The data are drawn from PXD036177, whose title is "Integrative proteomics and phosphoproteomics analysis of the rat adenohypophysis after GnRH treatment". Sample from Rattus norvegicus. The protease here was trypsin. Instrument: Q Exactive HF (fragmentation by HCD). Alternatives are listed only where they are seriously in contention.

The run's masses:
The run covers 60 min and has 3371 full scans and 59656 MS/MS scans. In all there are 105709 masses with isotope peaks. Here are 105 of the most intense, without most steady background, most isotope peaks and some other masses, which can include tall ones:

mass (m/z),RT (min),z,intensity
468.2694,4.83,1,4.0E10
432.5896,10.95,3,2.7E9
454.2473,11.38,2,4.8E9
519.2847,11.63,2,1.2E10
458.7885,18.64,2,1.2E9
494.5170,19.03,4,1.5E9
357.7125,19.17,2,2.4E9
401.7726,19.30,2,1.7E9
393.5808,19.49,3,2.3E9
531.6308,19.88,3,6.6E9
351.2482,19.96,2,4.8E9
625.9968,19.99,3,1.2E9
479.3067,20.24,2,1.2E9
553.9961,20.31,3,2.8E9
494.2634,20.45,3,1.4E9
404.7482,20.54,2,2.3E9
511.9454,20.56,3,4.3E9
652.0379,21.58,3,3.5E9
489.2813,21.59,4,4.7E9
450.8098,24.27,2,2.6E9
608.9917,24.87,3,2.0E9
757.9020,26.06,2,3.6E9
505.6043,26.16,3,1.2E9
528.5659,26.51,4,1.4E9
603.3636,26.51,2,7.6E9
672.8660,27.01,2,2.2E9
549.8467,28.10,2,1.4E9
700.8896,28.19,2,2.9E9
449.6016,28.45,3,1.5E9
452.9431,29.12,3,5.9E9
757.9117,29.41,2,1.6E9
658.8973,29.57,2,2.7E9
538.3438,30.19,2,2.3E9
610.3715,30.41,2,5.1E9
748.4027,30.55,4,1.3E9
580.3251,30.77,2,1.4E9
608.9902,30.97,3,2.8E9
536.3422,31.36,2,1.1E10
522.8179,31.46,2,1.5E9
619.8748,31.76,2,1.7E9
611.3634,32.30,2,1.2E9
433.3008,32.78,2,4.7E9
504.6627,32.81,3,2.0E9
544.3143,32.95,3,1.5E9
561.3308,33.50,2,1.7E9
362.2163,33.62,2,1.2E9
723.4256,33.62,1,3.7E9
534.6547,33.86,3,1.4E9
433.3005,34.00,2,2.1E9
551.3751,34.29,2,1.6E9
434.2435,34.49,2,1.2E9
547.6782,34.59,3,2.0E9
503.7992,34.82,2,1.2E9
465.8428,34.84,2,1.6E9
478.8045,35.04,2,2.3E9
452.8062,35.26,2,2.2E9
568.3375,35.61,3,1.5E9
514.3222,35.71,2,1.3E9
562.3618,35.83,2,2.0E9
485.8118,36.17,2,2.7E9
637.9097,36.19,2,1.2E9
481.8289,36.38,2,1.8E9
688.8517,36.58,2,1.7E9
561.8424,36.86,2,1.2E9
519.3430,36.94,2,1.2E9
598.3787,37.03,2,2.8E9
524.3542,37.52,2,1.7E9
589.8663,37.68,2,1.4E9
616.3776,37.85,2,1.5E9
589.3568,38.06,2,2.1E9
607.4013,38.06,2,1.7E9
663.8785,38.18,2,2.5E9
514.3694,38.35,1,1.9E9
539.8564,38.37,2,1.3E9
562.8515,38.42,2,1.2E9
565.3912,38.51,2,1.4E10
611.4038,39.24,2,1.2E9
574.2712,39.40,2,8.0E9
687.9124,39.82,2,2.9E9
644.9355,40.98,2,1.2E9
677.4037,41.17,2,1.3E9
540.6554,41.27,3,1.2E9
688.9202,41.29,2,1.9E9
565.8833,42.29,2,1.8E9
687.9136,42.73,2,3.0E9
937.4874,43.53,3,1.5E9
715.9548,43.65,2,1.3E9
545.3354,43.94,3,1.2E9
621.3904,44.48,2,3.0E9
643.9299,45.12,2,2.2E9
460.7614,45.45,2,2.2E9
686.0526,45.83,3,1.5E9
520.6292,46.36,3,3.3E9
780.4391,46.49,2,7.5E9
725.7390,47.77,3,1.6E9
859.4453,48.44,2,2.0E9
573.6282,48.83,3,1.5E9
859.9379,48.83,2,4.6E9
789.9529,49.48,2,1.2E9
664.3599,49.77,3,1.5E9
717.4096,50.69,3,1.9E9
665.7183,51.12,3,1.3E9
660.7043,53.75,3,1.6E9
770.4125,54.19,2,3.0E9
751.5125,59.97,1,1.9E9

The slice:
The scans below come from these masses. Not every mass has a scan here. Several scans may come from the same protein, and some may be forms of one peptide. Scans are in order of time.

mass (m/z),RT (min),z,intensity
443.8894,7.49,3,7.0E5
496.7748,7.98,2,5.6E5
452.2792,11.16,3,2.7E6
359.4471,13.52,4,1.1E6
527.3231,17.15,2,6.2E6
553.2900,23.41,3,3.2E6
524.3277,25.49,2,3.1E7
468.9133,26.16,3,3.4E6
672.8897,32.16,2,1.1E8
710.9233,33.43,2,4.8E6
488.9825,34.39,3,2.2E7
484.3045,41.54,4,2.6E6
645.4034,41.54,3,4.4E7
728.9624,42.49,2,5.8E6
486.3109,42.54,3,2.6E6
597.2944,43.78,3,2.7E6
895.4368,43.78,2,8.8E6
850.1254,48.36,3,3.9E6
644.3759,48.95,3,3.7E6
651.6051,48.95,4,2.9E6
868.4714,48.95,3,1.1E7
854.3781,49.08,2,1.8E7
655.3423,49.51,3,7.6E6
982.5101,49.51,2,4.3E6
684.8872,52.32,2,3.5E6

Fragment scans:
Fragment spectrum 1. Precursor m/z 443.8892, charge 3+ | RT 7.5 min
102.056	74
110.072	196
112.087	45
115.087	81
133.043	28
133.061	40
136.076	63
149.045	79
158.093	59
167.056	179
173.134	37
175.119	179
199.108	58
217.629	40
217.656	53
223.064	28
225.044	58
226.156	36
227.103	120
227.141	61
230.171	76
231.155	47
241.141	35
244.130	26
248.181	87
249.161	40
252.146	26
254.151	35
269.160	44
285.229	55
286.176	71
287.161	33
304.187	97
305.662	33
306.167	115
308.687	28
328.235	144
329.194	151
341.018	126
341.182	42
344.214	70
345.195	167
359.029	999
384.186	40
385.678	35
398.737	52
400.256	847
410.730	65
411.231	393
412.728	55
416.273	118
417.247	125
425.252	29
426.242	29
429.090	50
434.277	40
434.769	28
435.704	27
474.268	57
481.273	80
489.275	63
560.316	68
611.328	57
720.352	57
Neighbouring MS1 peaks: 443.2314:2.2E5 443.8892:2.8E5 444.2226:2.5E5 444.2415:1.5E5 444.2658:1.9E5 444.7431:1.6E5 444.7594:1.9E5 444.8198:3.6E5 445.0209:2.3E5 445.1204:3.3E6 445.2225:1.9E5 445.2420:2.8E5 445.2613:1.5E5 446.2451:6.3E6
What each peak is: 102.056: immonium E, 110.072: immonium H, 112.087: immonium R-NH3, 133.043: immonium C(cam), 158.093: y1-NH3, 175.119: y1, 230.171: tag ion, 241.141: b2^2, 305.662: b3^2, 344.214: b1, 385.678: b4^2, 481.273: b2, 489.275: y4, 560.316: y5, 720.352: y6
Suggested sequence: [TMT6plex]-NHEC[Carbamidomethyl]ASINR - likely
Source protein: Serine/threonine-protein phosphatase PP1-alpha catalytic subunit (Ppp1ca, P62138) (or a close relative), if the peptide is right

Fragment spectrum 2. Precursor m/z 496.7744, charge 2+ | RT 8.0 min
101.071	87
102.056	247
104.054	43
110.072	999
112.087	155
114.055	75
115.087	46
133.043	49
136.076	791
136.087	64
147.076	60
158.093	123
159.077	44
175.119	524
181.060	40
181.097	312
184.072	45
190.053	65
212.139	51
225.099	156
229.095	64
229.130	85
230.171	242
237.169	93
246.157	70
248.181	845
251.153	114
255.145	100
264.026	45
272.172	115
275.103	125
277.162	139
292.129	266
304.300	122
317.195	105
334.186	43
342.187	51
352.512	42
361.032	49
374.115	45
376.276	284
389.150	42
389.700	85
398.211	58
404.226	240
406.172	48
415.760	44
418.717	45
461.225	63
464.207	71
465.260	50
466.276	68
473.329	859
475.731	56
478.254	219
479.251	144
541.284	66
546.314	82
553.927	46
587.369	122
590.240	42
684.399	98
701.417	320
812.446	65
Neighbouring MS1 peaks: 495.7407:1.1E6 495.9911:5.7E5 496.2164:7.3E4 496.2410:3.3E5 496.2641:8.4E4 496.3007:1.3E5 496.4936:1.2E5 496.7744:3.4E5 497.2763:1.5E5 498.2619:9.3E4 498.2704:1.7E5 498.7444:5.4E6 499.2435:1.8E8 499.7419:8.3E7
What each peak is: no assignments
Suggested sequence: no confident match

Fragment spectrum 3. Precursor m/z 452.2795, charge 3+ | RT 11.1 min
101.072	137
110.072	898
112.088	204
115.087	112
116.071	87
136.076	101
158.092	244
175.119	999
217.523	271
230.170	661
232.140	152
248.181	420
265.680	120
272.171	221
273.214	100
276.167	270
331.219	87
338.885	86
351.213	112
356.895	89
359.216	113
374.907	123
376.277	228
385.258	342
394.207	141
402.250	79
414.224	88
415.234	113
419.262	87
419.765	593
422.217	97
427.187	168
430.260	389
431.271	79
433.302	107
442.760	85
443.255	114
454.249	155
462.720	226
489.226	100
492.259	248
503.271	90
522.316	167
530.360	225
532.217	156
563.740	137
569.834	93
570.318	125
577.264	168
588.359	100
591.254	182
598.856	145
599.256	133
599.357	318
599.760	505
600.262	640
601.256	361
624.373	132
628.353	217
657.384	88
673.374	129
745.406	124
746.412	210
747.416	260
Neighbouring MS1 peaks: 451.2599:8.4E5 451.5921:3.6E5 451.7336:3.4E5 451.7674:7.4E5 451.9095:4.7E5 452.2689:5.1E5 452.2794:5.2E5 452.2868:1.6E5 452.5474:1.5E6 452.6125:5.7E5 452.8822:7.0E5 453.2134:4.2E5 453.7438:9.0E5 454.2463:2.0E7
What each peak is: 112.088: immonium R-NH3, 230.170: tag ion, 265.680: y3^2, 376.277: y1, 433.302: y2, 530.360: y3, 624.373: b4-NH3
Suggested sequence: [TMT6plex]-SRPAPSPGK[TMT6plex] - probable
Source protein: F-actin monooxygenase (Mical3, A0A8I6A4K7)

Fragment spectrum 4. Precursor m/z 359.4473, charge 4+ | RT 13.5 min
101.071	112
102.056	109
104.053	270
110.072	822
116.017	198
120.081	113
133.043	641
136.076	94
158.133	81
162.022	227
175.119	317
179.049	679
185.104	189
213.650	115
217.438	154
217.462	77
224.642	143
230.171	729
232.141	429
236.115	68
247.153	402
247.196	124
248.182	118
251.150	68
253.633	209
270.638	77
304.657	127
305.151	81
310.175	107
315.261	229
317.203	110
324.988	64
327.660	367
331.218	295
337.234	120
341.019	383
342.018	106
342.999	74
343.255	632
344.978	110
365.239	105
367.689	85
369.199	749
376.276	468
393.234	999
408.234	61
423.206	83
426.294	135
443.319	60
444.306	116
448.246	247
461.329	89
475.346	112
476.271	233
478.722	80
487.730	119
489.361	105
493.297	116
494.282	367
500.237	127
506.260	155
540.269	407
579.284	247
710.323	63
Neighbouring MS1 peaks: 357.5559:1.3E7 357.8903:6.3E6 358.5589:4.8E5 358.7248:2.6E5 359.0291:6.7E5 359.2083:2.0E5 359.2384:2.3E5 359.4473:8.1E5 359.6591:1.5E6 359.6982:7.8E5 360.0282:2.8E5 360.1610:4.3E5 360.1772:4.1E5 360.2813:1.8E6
What each peak is: 101.071: immonium Q, 102.056: immonium E, 110.072: immonium H, 175.119: y1, 185.104: y3^2, 230.171: tag ion, 232.141: y2, 253.633: y4^2, 310.175: y5^2, 315.261: a1, 343.255: b1, 367.689: y6^2, 369.199: y3, 423.206: y7-H2O^2, 426.294: b2-H2O, 444.306: b2, 487.730: y8-NH3^2, 506.260: y4
Suggested sequence: [TMT6plex]-LTQEDLHHGR - confident
Source protein: Sodium/hydrogen exchanger 8 (Slc9a8, Q4L208)

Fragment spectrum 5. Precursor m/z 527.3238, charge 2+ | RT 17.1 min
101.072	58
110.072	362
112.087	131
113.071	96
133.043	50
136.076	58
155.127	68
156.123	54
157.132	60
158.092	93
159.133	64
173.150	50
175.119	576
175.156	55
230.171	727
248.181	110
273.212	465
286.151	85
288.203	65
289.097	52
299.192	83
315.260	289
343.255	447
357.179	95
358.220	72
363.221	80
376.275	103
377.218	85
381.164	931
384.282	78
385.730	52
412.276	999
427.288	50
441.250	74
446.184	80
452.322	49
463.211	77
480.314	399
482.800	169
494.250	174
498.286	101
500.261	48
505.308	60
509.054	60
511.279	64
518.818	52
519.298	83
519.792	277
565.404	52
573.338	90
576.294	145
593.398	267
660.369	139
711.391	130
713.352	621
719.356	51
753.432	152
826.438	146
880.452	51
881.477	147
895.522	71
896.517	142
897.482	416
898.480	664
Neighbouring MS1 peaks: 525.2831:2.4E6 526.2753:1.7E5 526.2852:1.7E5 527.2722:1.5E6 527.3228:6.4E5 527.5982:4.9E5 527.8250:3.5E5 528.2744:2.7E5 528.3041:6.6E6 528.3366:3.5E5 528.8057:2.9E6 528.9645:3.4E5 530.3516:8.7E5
What each peak is: no assignments
Suggested sequence: unassigned

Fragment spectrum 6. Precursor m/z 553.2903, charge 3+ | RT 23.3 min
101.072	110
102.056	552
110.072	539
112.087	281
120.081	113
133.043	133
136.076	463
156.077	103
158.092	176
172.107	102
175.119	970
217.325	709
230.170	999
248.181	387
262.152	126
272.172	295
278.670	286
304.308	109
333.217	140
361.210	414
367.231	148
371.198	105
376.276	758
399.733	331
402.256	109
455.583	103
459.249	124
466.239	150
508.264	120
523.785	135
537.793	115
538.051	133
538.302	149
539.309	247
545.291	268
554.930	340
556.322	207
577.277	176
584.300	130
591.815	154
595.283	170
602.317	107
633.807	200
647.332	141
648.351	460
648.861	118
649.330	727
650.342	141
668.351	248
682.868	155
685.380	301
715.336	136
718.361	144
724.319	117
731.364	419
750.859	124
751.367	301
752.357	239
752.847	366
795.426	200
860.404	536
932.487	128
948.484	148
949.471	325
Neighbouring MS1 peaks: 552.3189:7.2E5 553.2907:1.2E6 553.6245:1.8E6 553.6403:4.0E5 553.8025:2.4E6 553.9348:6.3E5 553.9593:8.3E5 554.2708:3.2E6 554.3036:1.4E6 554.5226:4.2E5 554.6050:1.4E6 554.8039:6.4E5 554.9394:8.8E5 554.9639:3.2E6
What each peak is: 102.056: immonium E, 112.087: immonium R-NH3, 158.092: y1-NH3, 175.119: y1, 230.170: tag ion, 272.172: y2, 278.670: y5^2, 333.217: a1, 361.210: b1, 399.733: y7^2, 539.309: y5-NH3, 602.317: b4, 649.330: y12^2, 668.351: y6-NH3, 685.380: y6, 731.364: b5, 860.404: b6
Suggested sequence: [TMT6plex]-MPGSEEIEAGRPR - confident
Source protein: von Hippel-Lindau disease tumor suppressor (Vhl, Q64259)

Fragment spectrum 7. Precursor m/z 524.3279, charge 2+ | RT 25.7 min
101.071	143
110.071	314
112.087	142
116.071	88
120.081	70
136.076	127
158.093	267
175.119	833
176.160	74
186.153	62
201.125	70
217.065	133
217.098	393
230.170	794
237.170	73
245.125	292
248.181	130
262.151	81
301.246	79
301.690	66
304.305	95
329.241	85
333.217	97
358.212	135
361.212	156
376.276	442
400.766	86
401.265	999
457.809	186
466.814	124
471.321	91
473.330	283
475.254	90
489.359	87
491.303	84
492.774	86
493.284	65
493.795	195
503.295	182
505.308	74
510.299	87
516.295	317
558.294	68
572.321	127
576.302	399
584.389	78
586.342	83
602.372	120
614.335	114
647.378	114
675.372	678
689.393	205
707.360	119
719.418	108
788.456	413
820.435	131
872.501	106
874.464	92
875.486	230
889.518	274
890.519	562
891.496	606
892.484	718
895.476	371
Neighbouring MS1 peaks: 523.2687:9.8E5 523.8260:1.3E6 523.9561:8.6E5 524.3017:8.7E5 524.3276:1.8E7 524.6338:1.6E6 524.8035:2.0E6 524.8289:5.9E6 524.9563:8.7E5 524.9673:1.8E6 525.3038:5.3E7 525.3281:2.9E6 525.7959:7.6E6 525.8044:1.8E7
What each peak is: no assignments
Suggested sequence: no reliable match

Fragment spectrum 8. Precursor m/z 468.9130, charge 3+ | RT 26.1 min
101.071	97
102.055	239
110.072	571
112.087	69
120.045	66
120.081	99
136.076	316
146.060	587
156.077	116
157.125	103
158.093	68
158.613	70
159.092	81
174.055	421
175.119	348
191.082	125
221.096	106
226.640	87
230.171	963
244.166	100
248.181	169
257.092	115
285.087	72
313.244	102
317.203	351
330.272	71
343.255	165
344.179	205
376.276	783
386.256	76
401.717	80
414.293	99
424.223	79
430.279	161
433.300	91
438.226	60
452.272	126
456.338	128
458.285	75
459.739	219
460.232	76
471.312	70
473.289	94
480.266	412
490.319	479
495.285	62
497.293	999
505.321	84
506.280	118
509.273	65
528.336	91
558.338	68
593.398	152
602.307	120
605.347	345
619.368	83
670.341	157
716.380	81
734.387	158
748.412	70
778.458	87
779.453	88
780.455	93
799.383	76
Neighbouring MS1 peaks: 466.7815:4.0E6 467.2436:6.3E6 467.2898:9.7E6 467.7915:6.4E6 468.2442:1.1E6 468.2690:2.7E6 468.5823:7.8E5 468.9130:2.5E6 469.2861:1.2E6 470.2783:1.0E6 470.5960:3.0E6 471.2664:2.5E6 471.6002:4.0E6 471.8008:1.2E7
What each peak is: no assignments
Suggested sequence: no confident match

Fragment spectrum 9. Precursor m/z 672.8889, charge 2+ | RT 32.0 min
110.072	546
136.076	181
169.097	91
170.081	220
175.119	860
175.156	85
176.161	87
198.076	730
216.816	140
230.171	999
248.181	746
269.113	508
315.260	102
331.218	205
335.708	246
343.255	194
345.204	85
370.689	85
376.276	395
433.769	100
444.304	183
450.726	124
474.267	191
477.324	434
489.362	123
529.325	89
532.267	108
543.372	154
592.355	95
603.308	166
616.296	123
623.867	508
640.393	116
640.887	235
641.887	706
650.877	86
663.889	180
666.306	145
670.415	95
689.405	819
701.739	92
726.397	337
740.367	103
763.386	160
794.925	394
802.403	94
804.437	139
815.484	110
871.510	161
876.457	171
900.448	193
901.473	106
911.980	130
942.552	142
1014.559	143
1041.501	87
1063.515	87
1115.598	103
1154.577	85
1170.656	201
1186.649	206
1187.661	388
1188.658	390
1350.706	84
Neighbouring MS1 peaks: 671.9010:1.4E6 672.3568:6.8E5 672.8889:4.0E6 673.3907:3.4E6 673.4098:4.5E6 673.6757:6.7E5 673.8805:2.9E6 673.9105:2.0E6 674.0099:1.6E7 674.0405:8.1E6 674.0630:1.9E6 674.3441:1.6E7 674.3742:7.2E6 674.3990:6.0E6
What each peak is: 175.119: y1, 230.171: tag ion, 331.218: b1, 444.304: b2, 474.267: y4, 543.372: b3, 603.308: y5, 663.889: precursor-H2O^2, 802.403: y7, 871.510: b6, 901.473: y8, 942.552: b7, 1014.559: y9, 1170.656: b9
Suggested sequence: [TMT6plex]-TLVQAEALDR - confident
Source protein: Adenylate kinase 4, mitochondrial (Ak4, Q9WUS0)

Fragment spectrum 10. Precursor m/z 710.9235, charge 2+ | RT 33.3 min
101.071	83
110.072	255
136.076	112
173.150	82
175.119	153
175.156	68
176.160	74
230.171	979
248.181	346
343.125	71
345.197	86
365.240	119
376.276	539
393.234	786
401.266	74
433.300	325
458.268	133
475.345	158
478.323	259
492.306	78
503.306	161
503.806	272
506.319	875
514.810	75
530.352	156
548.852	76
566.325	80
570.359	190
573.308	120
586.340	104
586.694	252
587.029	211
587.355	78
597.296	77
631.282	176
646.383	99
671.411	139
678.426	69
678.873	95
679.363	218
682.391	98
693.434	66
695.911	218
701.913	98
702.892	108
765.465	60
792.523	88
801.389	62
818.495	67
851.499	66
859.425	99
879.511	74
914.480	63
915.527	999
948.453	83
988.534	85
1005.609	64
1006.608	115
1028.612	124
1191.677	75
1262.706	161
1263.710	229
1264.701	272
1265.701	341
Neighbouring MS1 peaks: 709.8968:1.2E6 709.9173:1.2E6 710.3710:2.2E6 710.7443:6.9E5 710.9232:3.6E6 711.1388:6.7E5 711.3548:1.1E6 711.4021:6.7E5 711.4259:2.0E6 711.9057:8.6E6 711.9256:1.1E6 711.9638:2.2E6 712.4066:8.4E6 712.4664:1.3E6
What each peak is: 110.072: immonium H, 136.076: immonium Y, 230.171: tag ion, 365.240: a1, 376.276: y1, 393.234: b1, 433.300: y2, 458.268: y6^2, 478.323: a2, 506.319: b2, 514.810: y7^2, 570.359: y3, 671.411: y4, 701.913: precursor-H2O^2, 851.499: b5, 915.527: y6, 1028.612: y7
Suggested sequence: [TMT6plex]-YIPFTHGK[TMT6plex] - confident
Source protein: Protein RER1 (Rer1, Q498C8)

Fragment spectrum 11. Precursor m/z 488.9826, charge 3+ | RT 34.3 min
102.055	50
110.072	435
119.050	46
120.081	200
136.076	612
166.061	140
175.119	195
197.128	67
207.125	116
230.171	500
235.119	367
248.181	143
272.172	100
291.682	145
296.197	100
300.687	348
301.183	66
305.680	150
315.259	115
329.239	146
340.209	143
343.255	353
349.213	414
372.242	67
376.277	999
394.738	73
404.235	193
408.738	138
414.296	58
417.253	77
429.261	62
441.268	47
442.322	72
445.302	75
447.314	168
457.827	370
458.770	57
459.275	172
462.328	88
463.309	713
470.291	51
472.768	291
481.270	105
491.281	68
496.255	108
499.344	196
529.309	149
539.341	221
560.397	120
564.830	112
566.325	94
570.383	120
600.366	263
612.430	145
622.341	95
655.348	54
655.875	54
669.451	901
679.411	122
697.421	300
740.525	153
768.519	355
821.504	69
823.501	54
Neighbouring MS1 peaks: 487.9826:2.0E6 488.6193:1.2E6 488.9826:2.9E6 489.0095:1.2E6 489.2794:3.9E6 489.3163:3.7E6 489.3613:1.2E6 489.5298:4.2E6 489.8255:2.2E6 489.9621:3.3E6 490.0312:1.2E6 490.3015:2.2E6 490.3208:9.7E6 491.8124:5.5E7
What each peak is: 110.072: immonium H, 197.128: internal VP, 207.125: internal PH-CO, 230.171: tag ion, 235.119: internal PH, 291.682: y3-H2O^2, 300.687: y3^2, 329.239: b1, 340.209: y4-H2O^2, 349.213: y4^2, 376.277: y1, 442.322: b2, 445.302: y2-H2O, 463.309: y2, 499.344: b3, 600.366: y3, 612.430: b4, 669.451: b5, 679.411: y4-H2O, 697.421: y4, 740.525: a6, 768.519: b6
Suggested sequence: [TMT6plex]-VIGLGVPHSK[TMT6plex] - confident
Source protein: Mitochondrial outer membrane protein SLC25A46 (Slc25a46, Q5EB62)

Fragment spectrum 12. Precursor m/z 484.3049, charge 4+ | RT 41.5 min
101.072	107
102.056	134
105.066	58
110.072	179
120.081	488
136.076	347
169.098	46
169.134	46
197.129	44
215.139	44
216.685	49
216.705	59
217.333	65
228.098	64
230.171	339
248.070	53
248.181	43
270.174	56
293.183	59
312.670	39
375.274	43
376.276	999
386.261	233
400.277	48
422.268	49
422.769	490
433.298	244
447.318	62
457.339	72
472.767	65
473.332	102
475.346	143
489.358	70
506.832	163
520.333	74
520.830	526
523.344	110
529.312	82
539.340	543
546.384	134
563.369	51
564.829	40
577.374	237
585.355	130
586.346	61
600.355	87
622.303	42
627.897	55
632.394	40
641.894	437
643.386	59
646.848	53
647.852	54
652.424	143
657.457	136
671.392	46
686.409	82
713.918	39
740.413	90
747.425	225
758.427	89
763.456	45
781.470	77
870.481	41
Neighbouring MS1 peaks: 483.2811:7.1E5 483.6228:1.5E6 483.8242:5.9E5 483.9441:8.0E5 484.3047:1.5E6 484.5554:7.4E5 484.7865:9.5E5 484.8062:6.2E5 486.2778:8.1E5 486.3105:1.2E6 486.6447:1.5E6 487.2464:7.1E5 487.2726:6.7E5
What each peak is: 102.056: immonium E, 136.076: immonium Y, 169.134: internal PV-CO, 197.129: internal PV, 230.171: tag ion, 270.174: y2^2, 376.276: y1, 422.769: b4^2, 520.830: b6^2, 539.340: y2, 577.374: b7^2, 641.894: b8^2, 652.424: y3, 763.456: y4-H2O, 781.470: y4
Suggested sequence: [TMT6plex]-DAAK[TMT6plex]PVIELYK[TMT6plex] - confident
Source protein: Adenylate kinase 4, mitochondrial (Ak4, Q9WUS0)

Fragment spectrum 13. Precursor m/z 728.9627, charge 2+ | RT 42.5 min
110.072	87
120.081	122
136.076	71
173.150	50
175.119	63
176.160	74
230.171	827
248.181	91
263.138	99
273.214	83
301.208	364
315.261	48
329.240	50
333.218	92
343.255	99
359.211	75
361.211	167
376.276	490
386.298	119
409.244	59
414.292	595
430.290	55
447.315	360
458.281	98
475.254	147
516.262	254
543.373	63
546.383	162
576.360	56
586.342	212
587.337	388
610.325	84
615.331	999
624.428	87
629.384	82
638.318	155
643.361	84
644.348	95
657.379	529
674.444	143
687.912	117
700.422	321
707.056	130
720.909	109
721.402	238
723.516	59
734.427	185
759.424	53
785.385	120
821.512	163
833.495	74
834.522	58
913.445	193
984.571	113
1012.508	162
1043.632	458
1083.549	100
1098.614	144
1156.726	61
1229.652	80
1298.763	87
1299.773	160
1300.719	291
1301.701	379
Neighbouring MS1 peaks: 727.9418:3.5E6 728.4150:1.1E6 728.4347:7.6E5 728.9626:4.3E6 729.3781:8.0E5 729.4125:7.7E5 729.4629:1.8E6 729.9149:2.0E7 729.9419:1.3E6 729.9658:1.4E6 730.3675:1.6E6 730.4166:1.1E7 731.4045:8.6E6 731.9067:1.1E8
What each peak is: 230.171: tag ion, 273.214: a1, 301.208: b1, 376.276: y1, 386.298: a2, 414.292: b2, 430.290: y2-NH3, 447.315: y2, 576.360: y3, 624.428: b4, 629.384: y4-H2O, 734.427: y5, 833.495: y6, 1043.632: y8, 1156.726: y9
Suggested sequence: [TMT6plex]-ALPLVSAEAK[TMT6plex] - confident
Source protein: F-actin monooxygenase (Mical3, A0A8I6A4K7)
Apparently also in the isolation window: [TMT6plex]-MNYFQVAK[TMT6plex] (2+, m/z 729.91): 475.254: b2, 546.383: y3, 638.318: b3, 674.444: y4, 785.385: b4, 821.512: y5, 913.445: b5, 984.571: y6, 1083.549: b7, 1098.614: y7

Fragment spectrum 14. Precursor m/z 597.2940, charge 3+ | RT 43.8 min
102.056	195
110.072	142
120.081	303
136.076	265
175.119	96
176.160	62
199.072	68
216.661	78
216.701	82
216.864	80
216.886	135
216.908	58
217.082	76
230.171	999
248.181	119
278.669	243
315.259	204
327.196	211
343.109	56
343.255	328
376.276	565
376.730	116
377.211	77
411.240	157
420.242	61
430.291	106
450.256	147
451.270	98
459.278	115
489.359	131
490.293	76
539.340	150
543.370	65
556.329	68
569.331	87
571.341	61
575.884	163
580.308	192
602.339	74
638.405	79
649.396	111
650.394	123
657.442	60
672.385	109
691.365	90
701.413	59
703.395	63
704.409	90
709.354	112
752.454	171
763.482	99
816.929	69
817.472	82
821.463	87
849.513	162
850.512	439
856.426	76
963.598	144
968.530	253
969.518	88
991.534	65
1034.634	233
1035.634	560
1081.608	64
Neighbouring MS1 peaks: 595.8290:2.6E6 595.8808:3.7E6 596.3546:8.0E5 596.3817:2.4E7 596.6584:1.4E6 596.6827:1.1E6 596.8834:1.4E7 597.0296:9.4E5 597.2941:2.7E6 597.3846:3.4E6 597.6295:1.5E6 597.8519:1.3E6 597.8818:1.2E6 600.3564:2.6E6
What each peak is: 102.056: immonium E, 120.081: immonium F, 136.076: immonium Y, 175.119: y1, 230.171: tag ion, 377.211: b1, 451.270: y3, 490.293: b2, 580.308: y4, 691.365: b4, 709.354: y5, 856.426: y6
Suggested sequence: [TMT6plex]-M[Oxidation]LSNENFEEYLR - probable
Source protein: Retinol-binding protein 1 (Rbp1, P02696)

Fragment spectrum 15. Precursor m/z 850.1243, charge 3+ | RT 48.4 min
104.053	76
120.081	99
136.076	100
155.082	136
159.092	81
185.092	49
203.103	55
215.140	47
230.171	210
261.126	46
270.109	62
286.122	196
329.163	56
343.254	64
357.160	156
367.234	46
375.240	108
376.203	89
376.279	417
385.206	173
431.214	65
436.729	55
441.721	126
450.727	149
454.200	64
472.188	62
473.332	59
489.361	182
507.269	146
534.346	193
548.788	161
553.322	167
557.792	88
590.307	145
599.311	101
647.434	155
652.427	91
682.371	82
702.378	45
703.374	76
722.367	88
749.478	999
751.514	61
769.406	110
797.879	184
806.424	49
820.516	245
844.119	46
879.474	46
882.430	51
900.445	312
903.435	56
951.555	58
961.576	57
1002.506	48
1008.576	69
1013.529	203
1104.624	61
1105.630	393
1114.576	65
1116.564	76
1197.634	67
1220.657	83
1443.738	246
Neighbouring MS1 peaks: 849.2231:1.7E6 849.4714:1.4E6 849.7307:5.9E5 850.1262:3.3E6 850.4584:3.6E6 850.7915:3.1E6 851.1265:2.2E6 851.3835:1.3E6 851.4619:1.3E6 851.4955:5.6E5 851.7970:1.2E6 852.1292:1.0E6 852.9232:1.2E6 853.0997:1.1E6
What each peak is: 104.053: immonium M, 136.076: immonium Y, 155.082: internal PG, 185.092: internal TT-H2O, 203.103: internal TT, 215.140: internal IT, 230.171: tag ion, 261.126: internal PY, 270.109: internal DPG, 286.122: internal PGM, 357.160: internal PGMA, 367.234: b1, 375.240: y4^2, 376.203: b5-H2O^2, 376.279: y1, 385.206: b5^2, 431.214: internal TTLD, 441.721: b6-H2O^2, 450.727: b6^2, 489.361: y2, 507.269: b7^2, 548.788: b8-H2O^2, 557.792: b8^2, 599.311: b9-H2O^2, 652.427: y3, 682.371: b4, 722.367: b11^2, 749.478: y4, 769.406: b5, 820.516: y5, 844.119: precursor-H2O^3, 882.430: b6-H2O, 900.445: b6, 951.555: y6, 1008.576: y7, 1013.529: b7, 1105.630: y8, 1114.576: b8, 1220.657: y9, 1443.738: b11
Suggested sequence: [TMT6plex]-HSVESMITTLDPGMAPYIK[TMT6plex] - confident
Source protein: Protein PRRC1 (Prrc1, Q3T1I4)

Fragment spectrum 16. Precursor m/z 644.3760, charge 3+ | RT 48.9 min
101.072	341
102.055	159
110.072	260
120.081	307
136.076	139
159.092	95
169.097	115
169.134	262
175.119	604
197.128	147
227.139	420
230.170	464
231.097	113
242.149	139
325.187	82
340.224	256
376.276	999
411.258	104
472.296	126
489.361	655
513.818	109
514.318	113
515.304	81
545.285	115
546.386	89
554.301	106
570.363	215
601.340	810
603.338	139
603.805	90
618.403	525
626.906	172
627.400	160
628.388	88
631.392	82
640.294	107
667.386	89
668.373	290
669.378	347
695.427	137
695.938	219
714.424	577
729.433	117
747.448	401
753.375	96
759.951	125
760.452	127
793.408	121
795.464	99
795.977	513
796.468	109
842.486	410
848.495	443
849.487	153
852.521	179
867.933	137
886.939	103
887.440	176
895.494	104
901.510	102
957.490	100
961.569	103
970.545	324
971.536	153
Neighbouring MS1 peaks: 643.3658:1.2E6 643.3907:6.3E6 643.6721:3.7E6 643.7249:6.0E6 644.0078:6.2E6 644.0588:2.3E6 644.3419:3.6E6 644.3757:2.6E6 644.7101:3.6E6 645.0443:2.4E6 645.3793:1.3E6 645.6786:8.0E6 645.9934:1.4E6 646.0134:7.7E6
What each peak is: 101.072: immonium Q, 102.055: immonium E, 230.170: tag ion, 376.276: y1, 472.296: b2, 489.361: y2, 601.340: b3, 618.403: y3, 714.424: b4, 729.433: y4-H2O, 747.448: y4, 842.486: b5, 848.495: y5, 961.569: y6, 970.545: b6
Suggested sequence: [TMT6plex]-EIEIQQLTEELK[TMT6plex] - confident
Source protein: Structural maintenance of chromosomes protein 5 (Smc5, A0ABK0LTW9)

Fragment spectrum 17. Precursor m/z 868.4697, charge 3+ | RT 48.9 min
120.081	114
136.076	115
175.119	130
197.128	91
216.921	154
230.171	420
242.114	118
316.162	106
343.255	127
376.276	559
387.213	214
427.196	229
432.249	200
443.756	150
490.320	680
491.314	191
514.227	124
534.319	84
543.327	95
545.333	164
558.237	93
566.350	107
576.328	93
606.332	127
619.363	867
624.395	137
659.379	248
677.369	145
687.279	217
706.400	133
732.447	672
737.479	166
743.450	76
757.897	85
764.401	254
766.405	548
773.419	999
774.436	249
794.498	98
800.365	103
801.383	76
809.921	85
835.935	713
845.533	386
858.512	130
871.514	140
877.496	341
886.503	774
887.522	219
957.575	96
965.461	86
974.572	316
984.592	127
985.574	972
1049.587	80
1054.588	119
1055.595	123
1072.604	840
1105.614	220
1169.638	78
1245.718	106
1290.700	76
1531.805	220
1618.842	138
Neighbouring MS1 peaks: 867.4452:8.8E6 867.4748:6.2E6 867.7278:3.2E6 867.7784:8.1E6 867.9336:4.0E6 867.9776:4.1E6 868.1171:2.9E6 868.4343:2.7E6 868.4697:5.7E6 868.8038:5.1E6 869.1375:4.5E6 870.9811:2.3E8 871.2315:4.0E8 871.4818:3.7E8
What each peak is: 230.171: tag ion, 242.114: internal SPG, 376.276: y1, 427.196: internal PGSGQ, 432.249: b2, 490.320: y2, 545.333: b3, 558.237: internal PGSGQM, 619.363: y3, 659.379: b4, 732.447: y4, 757.897: y12-NH3^2, 766.405: y12^2, 773.419: b5, 809.921: y13^2, 845.533: y5, 858.512: a6, 886.503: b6, 957.575: a7, 974.572: y6, 985.574: b7, 1054.588: b8-H2O, 1055.595: b8-H2O M+1, 1072.604: b8, 1105.614: y7, 1290.700: y9, 1531.805: y12, 1618.842: y13
Suggested sequence: [TMT6plex]-AMLNNLVSPGSGQMELLENK[TMT6plex] - confident
Source protein: Protein HTATIP2 (Htatip2, B0BNF8)
Apparently also in the isolation window: [TMT6plex]-SPPLIGSESAYEDFLSADDK[TMT6plex] (3+, m/z 867.11): 606.332: y3, 624.395: b4, 677.369: y4, 737.479: b5, 764.401: y5, 794.498: b6

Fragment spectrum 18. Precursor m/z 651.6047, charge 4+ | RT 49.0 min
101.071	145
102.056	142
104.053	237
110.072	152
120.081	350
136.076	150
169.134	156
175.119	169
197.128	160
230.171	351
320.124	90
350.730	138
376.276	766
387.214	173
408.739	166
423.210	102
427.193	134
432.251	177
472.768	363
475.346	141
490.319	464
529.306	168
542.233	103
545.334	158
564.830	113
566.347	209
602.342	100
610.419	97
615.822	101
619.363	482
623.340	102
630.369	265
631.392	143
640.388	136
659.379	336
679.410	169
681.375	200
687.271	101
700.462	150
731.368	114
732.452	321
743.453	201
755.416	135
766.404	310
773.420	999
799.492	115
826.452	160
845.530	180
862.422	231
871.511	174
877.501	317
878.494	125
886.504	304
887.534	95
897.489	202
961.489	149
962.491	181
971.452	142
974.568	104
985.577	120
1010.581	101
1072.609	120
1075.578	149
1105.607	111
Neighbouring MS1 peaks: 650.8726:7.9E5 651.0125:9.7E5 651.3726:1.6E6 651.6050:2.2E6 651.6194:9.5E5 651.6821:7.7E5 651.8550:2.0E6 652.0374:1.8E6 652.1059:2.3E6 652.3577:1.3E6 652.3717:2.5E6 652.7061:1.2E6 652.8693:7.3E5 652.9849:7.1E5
Same neutral mass as scan 17, in a different charge state and at about the same time. Shared peaks include that scan's y1, y2, y3, y4, y5, y6, y7 and y12^2.
What each peak is: 101.071: immonium Q, 102.056: immonium E, 104.053: immonium M, 230.171: tag ion, 376.276: y1, 427.193: internal PGSGQ, 432.251: b2, 490.319: y2, 545.334: b3, 602.342: y3-NH3, 619.363: y3, 659.379: b4, 732.452: y4, 755.416: b5-H2O, 766.404: y12^2, 773.420: b5, 845.530: y5, 886.504: b6, 974.568: y6, 985.577: b7, 1072.609: b8, 1105.607: y7
Suggested sequence: [TMT6plex]-AMLNNLVSPGSGQMELLENK[TMT6plex] - confident
Source protein: Protein HTATIP2 (Htatip2, B0BNF8)

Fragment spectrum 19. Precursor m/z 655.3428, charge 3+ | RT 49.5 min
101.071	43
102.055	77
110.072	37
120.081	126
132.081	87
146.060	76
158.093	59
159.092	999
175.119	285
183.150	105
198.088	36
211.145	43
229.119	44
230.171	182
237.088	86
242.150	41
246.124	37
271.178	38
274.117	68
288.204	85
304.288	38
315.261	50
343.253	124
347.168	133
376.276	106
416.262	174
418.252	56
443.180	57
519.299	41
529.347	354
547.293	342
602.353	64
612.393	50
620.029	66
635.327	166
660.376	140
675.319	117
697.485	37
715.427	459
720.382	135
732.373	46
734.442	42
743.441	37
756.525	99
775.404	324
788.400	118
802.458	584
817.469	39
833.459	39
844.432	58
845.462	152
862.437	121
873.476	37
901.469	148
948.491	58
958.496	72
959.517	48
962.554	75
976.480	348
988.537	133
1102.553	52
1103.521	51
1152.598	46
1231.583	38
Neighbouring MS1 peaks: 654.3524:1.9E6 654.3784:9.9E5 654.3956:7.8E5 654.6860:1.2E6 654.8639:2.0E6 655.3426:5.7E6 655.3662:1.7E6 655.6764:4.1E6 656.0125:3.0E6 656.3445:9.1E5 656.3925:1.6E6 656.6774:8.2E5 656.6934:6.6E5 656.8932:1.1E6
What each peak is: 101.071: immonium Q, 102.055: immonium E, 158.093: y1-NH3, 159.092: immonium W, 175.119: y1, 229.119: internal LD, 230.171: tag ion, 242.150: internal LQ, 246.124: internal WS-CO, 271.178: y2-NH3, 274.117: internal WS, 288.204: y2, 416.262: y3, 418.252: b2, 519.299: a3, 529.347: y4, 547.293: b3, 660.376: b4, 715.427: y5, 775.404: b5, 802.458: y6, 844.432: b6-H2O, 862.437: b6, 948.491: a7, 976.480: b7, 988.537: y7, 1231.583: b9-H2O
Suggested sequence: [TMT6plex]-STELDSNWSWLQLR - confident
Source protein: ADP-ribosylation factor GTPase-activating protein 2 (Arfgap2, Q3MID3)

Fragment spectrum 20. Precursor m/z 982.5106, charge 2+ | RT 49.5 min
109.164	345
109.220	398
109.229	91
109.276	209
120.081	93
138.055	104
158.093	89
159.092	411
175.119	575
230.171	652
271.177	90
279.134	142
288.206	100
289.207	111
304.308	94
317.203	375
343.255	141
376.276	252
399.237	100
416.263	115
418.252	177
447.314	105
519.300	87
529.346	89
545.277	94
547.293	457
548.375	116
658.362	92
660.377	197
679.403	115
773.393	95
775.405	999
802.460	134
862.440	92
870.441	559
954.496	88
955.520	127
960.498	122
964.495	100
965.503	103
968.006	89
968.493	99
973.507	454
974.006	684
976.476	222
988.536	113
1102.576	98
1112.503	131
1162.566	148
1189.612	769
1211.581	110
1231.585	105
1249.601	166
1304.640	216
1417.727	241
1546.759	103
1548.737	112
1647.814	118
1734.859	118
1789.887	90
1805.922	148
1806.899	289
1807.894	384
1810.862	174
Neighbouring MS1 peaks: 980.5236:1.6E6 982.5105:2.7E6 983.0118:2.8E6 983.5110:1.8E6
Same neutral mass as scan 19, in a different charge state and at about the same time. Recurring here: scan 19's b6, b7, y1, y2, y3, y4, y6 and y7.
What each peak is: 158.093: y1-NH3, 159.092: immonium W, 175.119: y1, 230.171: tag ion, 271.177: y2-NH3, 288.206: y2, 289.207: a1, 317.203: b1, 399.237: y3-NH3, 416.263: y3, 418.252: b2, 519.300: a3, 529.346: y4, 547.293: b3, 660.377: b4, 775.405: b5, 802.460: y6, 862.440: b6, 973.507: precursor-H2O^2, 974.006: precursor-NH3^2, 976.476: b7, 988.536: y7, 1102.576: y8, 1162.566: b8, 1189.612: y9, 1231.585: b9-H2O, 1249.601: b9, 1304.640: y10, 1417.727: y11, 1546.759: y12, 1548.737: b11, 1647.814: y13, 1789.887: b13
Suggested sequence: [TMT6plex]-STELDSNWSWLQLR - confident
Source protein: ADP-ribosylation factor GTPase-activating protein 2 (Arfgap2, Q3MID3)

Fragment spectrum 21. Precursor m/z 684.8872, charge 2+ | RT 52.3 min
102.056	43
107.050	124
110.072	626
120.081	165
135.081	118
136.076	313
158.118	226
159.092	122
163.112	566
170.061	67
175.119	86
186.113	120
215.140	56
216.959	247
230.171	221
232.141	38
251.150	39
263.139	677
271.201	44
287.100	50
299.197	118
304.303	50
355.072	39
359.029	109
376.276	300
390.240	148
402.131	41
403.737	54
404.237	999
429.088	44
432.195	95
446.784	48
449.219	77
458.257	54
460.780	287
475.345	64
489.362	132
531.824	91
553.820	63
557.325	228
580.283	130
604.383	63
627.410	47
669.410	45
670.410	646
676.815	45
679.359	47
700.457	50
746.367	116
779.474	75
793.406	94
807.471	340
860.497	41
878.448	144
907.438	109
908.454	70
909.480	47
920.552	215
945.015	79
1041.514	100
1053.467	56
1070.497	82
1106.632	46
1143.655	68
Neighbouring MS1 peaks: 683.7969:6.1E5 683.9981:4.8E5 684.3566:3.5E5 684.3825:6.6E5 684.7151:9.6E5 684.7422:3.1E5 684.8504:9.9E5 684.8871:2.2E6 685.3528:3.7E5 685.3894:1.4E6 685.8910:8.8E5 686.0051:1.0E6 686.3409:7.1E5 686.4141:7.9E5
What each peak is: 110.072: immonium H, 120.081: immonium F, 159.092: immonium W, 230.171: tag ion, 251.150: internal LH, 263.139: y2, 404.237: b5^2, 449.219: y3, 458.257: b2, 460.780: b6^2, 553.820: b7^2, 557.325: b3, 670.410: b4, 779.474: a5, 807.471: b5, 920.552: b6, 1106.632: b7
Suggested sequence: [TMT6plex]-NNVLHLWPF - confident
Source protein: F-actin monooxygenase (Mical3, A0A8I6A4K7)

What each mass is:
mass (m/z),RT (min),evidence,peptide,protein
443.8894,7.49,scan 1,[TMT6plex]-NHEC[Carbamidomethyl]ASINR (uncertain),"Ppp1ca (or a close relative), if the peptide is right"
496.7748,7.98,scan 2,not assigned,-
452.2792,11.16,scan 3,[TMT6plex]-SRPAPSPGK[TMT6plex],Mical3
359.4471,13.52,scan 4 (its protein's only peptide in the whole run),[TMT6plex]-LTQEDLHHGR,Slc9a8 (rests on one peptide)
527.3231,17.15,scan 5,not assigned,-
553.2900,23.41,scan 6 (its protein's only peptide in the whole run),[TMT6plex]-MPGSEEIEAGRPR,Vhl (rests on one peptide)
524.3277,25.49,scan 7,not assigned,-
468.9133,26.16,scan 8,not assigned,-
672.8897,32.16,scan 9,[TMT6plex]-TLVQAEALDR,Ak4
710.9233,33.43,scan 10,[TMT6plex]-YIPFTHGK[TMT6plex],Rer1
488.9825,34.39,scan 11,[TMT6plex]-VIGLGVPHSK[TMT6plex],Slc25a46
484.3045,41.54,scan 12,[TMT6plex]-DAAK[TMT6plex]PVIELYK[TMT6plex],Ak4
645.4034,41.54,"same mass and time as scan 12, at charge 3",[TMT6plex]-DAAK[TMT6plex]PVIELYK[TMT6plex],Ak4
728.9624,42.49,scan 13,[TMT6plex]-ALPLVSAEAK[TMT6plex],Mical3
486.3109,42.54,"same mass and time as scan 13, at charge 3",[TMT6plex]-ALPLVSAEAK[TMT6plex],Mical3
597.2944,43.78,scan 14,[TMT6plex]-M[Oxidation]LSNENFEEYLR,Rbp1
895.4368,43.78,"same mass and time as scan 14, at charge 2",[TMT6plex]-M[Oxidation]LSNENFEEYLR,Rbp1
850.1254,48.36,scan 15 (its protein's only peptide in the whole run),[TMT6plex]-HSVESMITTLDPGMAPYIK[TMT6plex],Prrc1 (rests on one peptide)
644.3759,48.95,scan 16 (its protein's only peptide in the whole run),[TMT6plex]-EIEIQQLTEELK[TMT6plex],Smc5 (rests on one peptide)
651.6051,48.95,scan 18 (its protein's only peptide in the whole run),[TMT6plex]-AMLNNLVSPGSGQMELLENK[TMT6plex],Htatip2 (rests on one peptide)
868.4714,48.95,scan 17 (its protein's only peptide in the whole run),[TMT6plex]-AMLNNLVSPGSGQMELLENK[TMT6plex],Htatip2 (rests on one peptide)
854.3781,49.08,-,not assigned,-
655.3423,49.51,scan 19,[TMT6plex]-STELDSNWSWLQLR,Arfgap2
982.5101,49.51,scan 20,[TMT6plex]-STELDSNWSWLQLR,Arfgap2
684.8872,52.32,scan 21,[TMT6plex]-NNVLHLWPF,Mical3

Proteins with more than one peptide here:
- Scans 3, 13 and 21: 3 peptides of F-actin monooxygenase (Mical3, A0A8I6A4K7). These scans cover residues 124-132, 1783-1792 and 1832-1840 of its 2200 residues.
- Scans 9 and 12: 2 peptides of Adenylate kinase 4, mitochondrial (Ak4, Q9WUS0). These scans cover residues 93-102 and 176-186 of its 223 residues.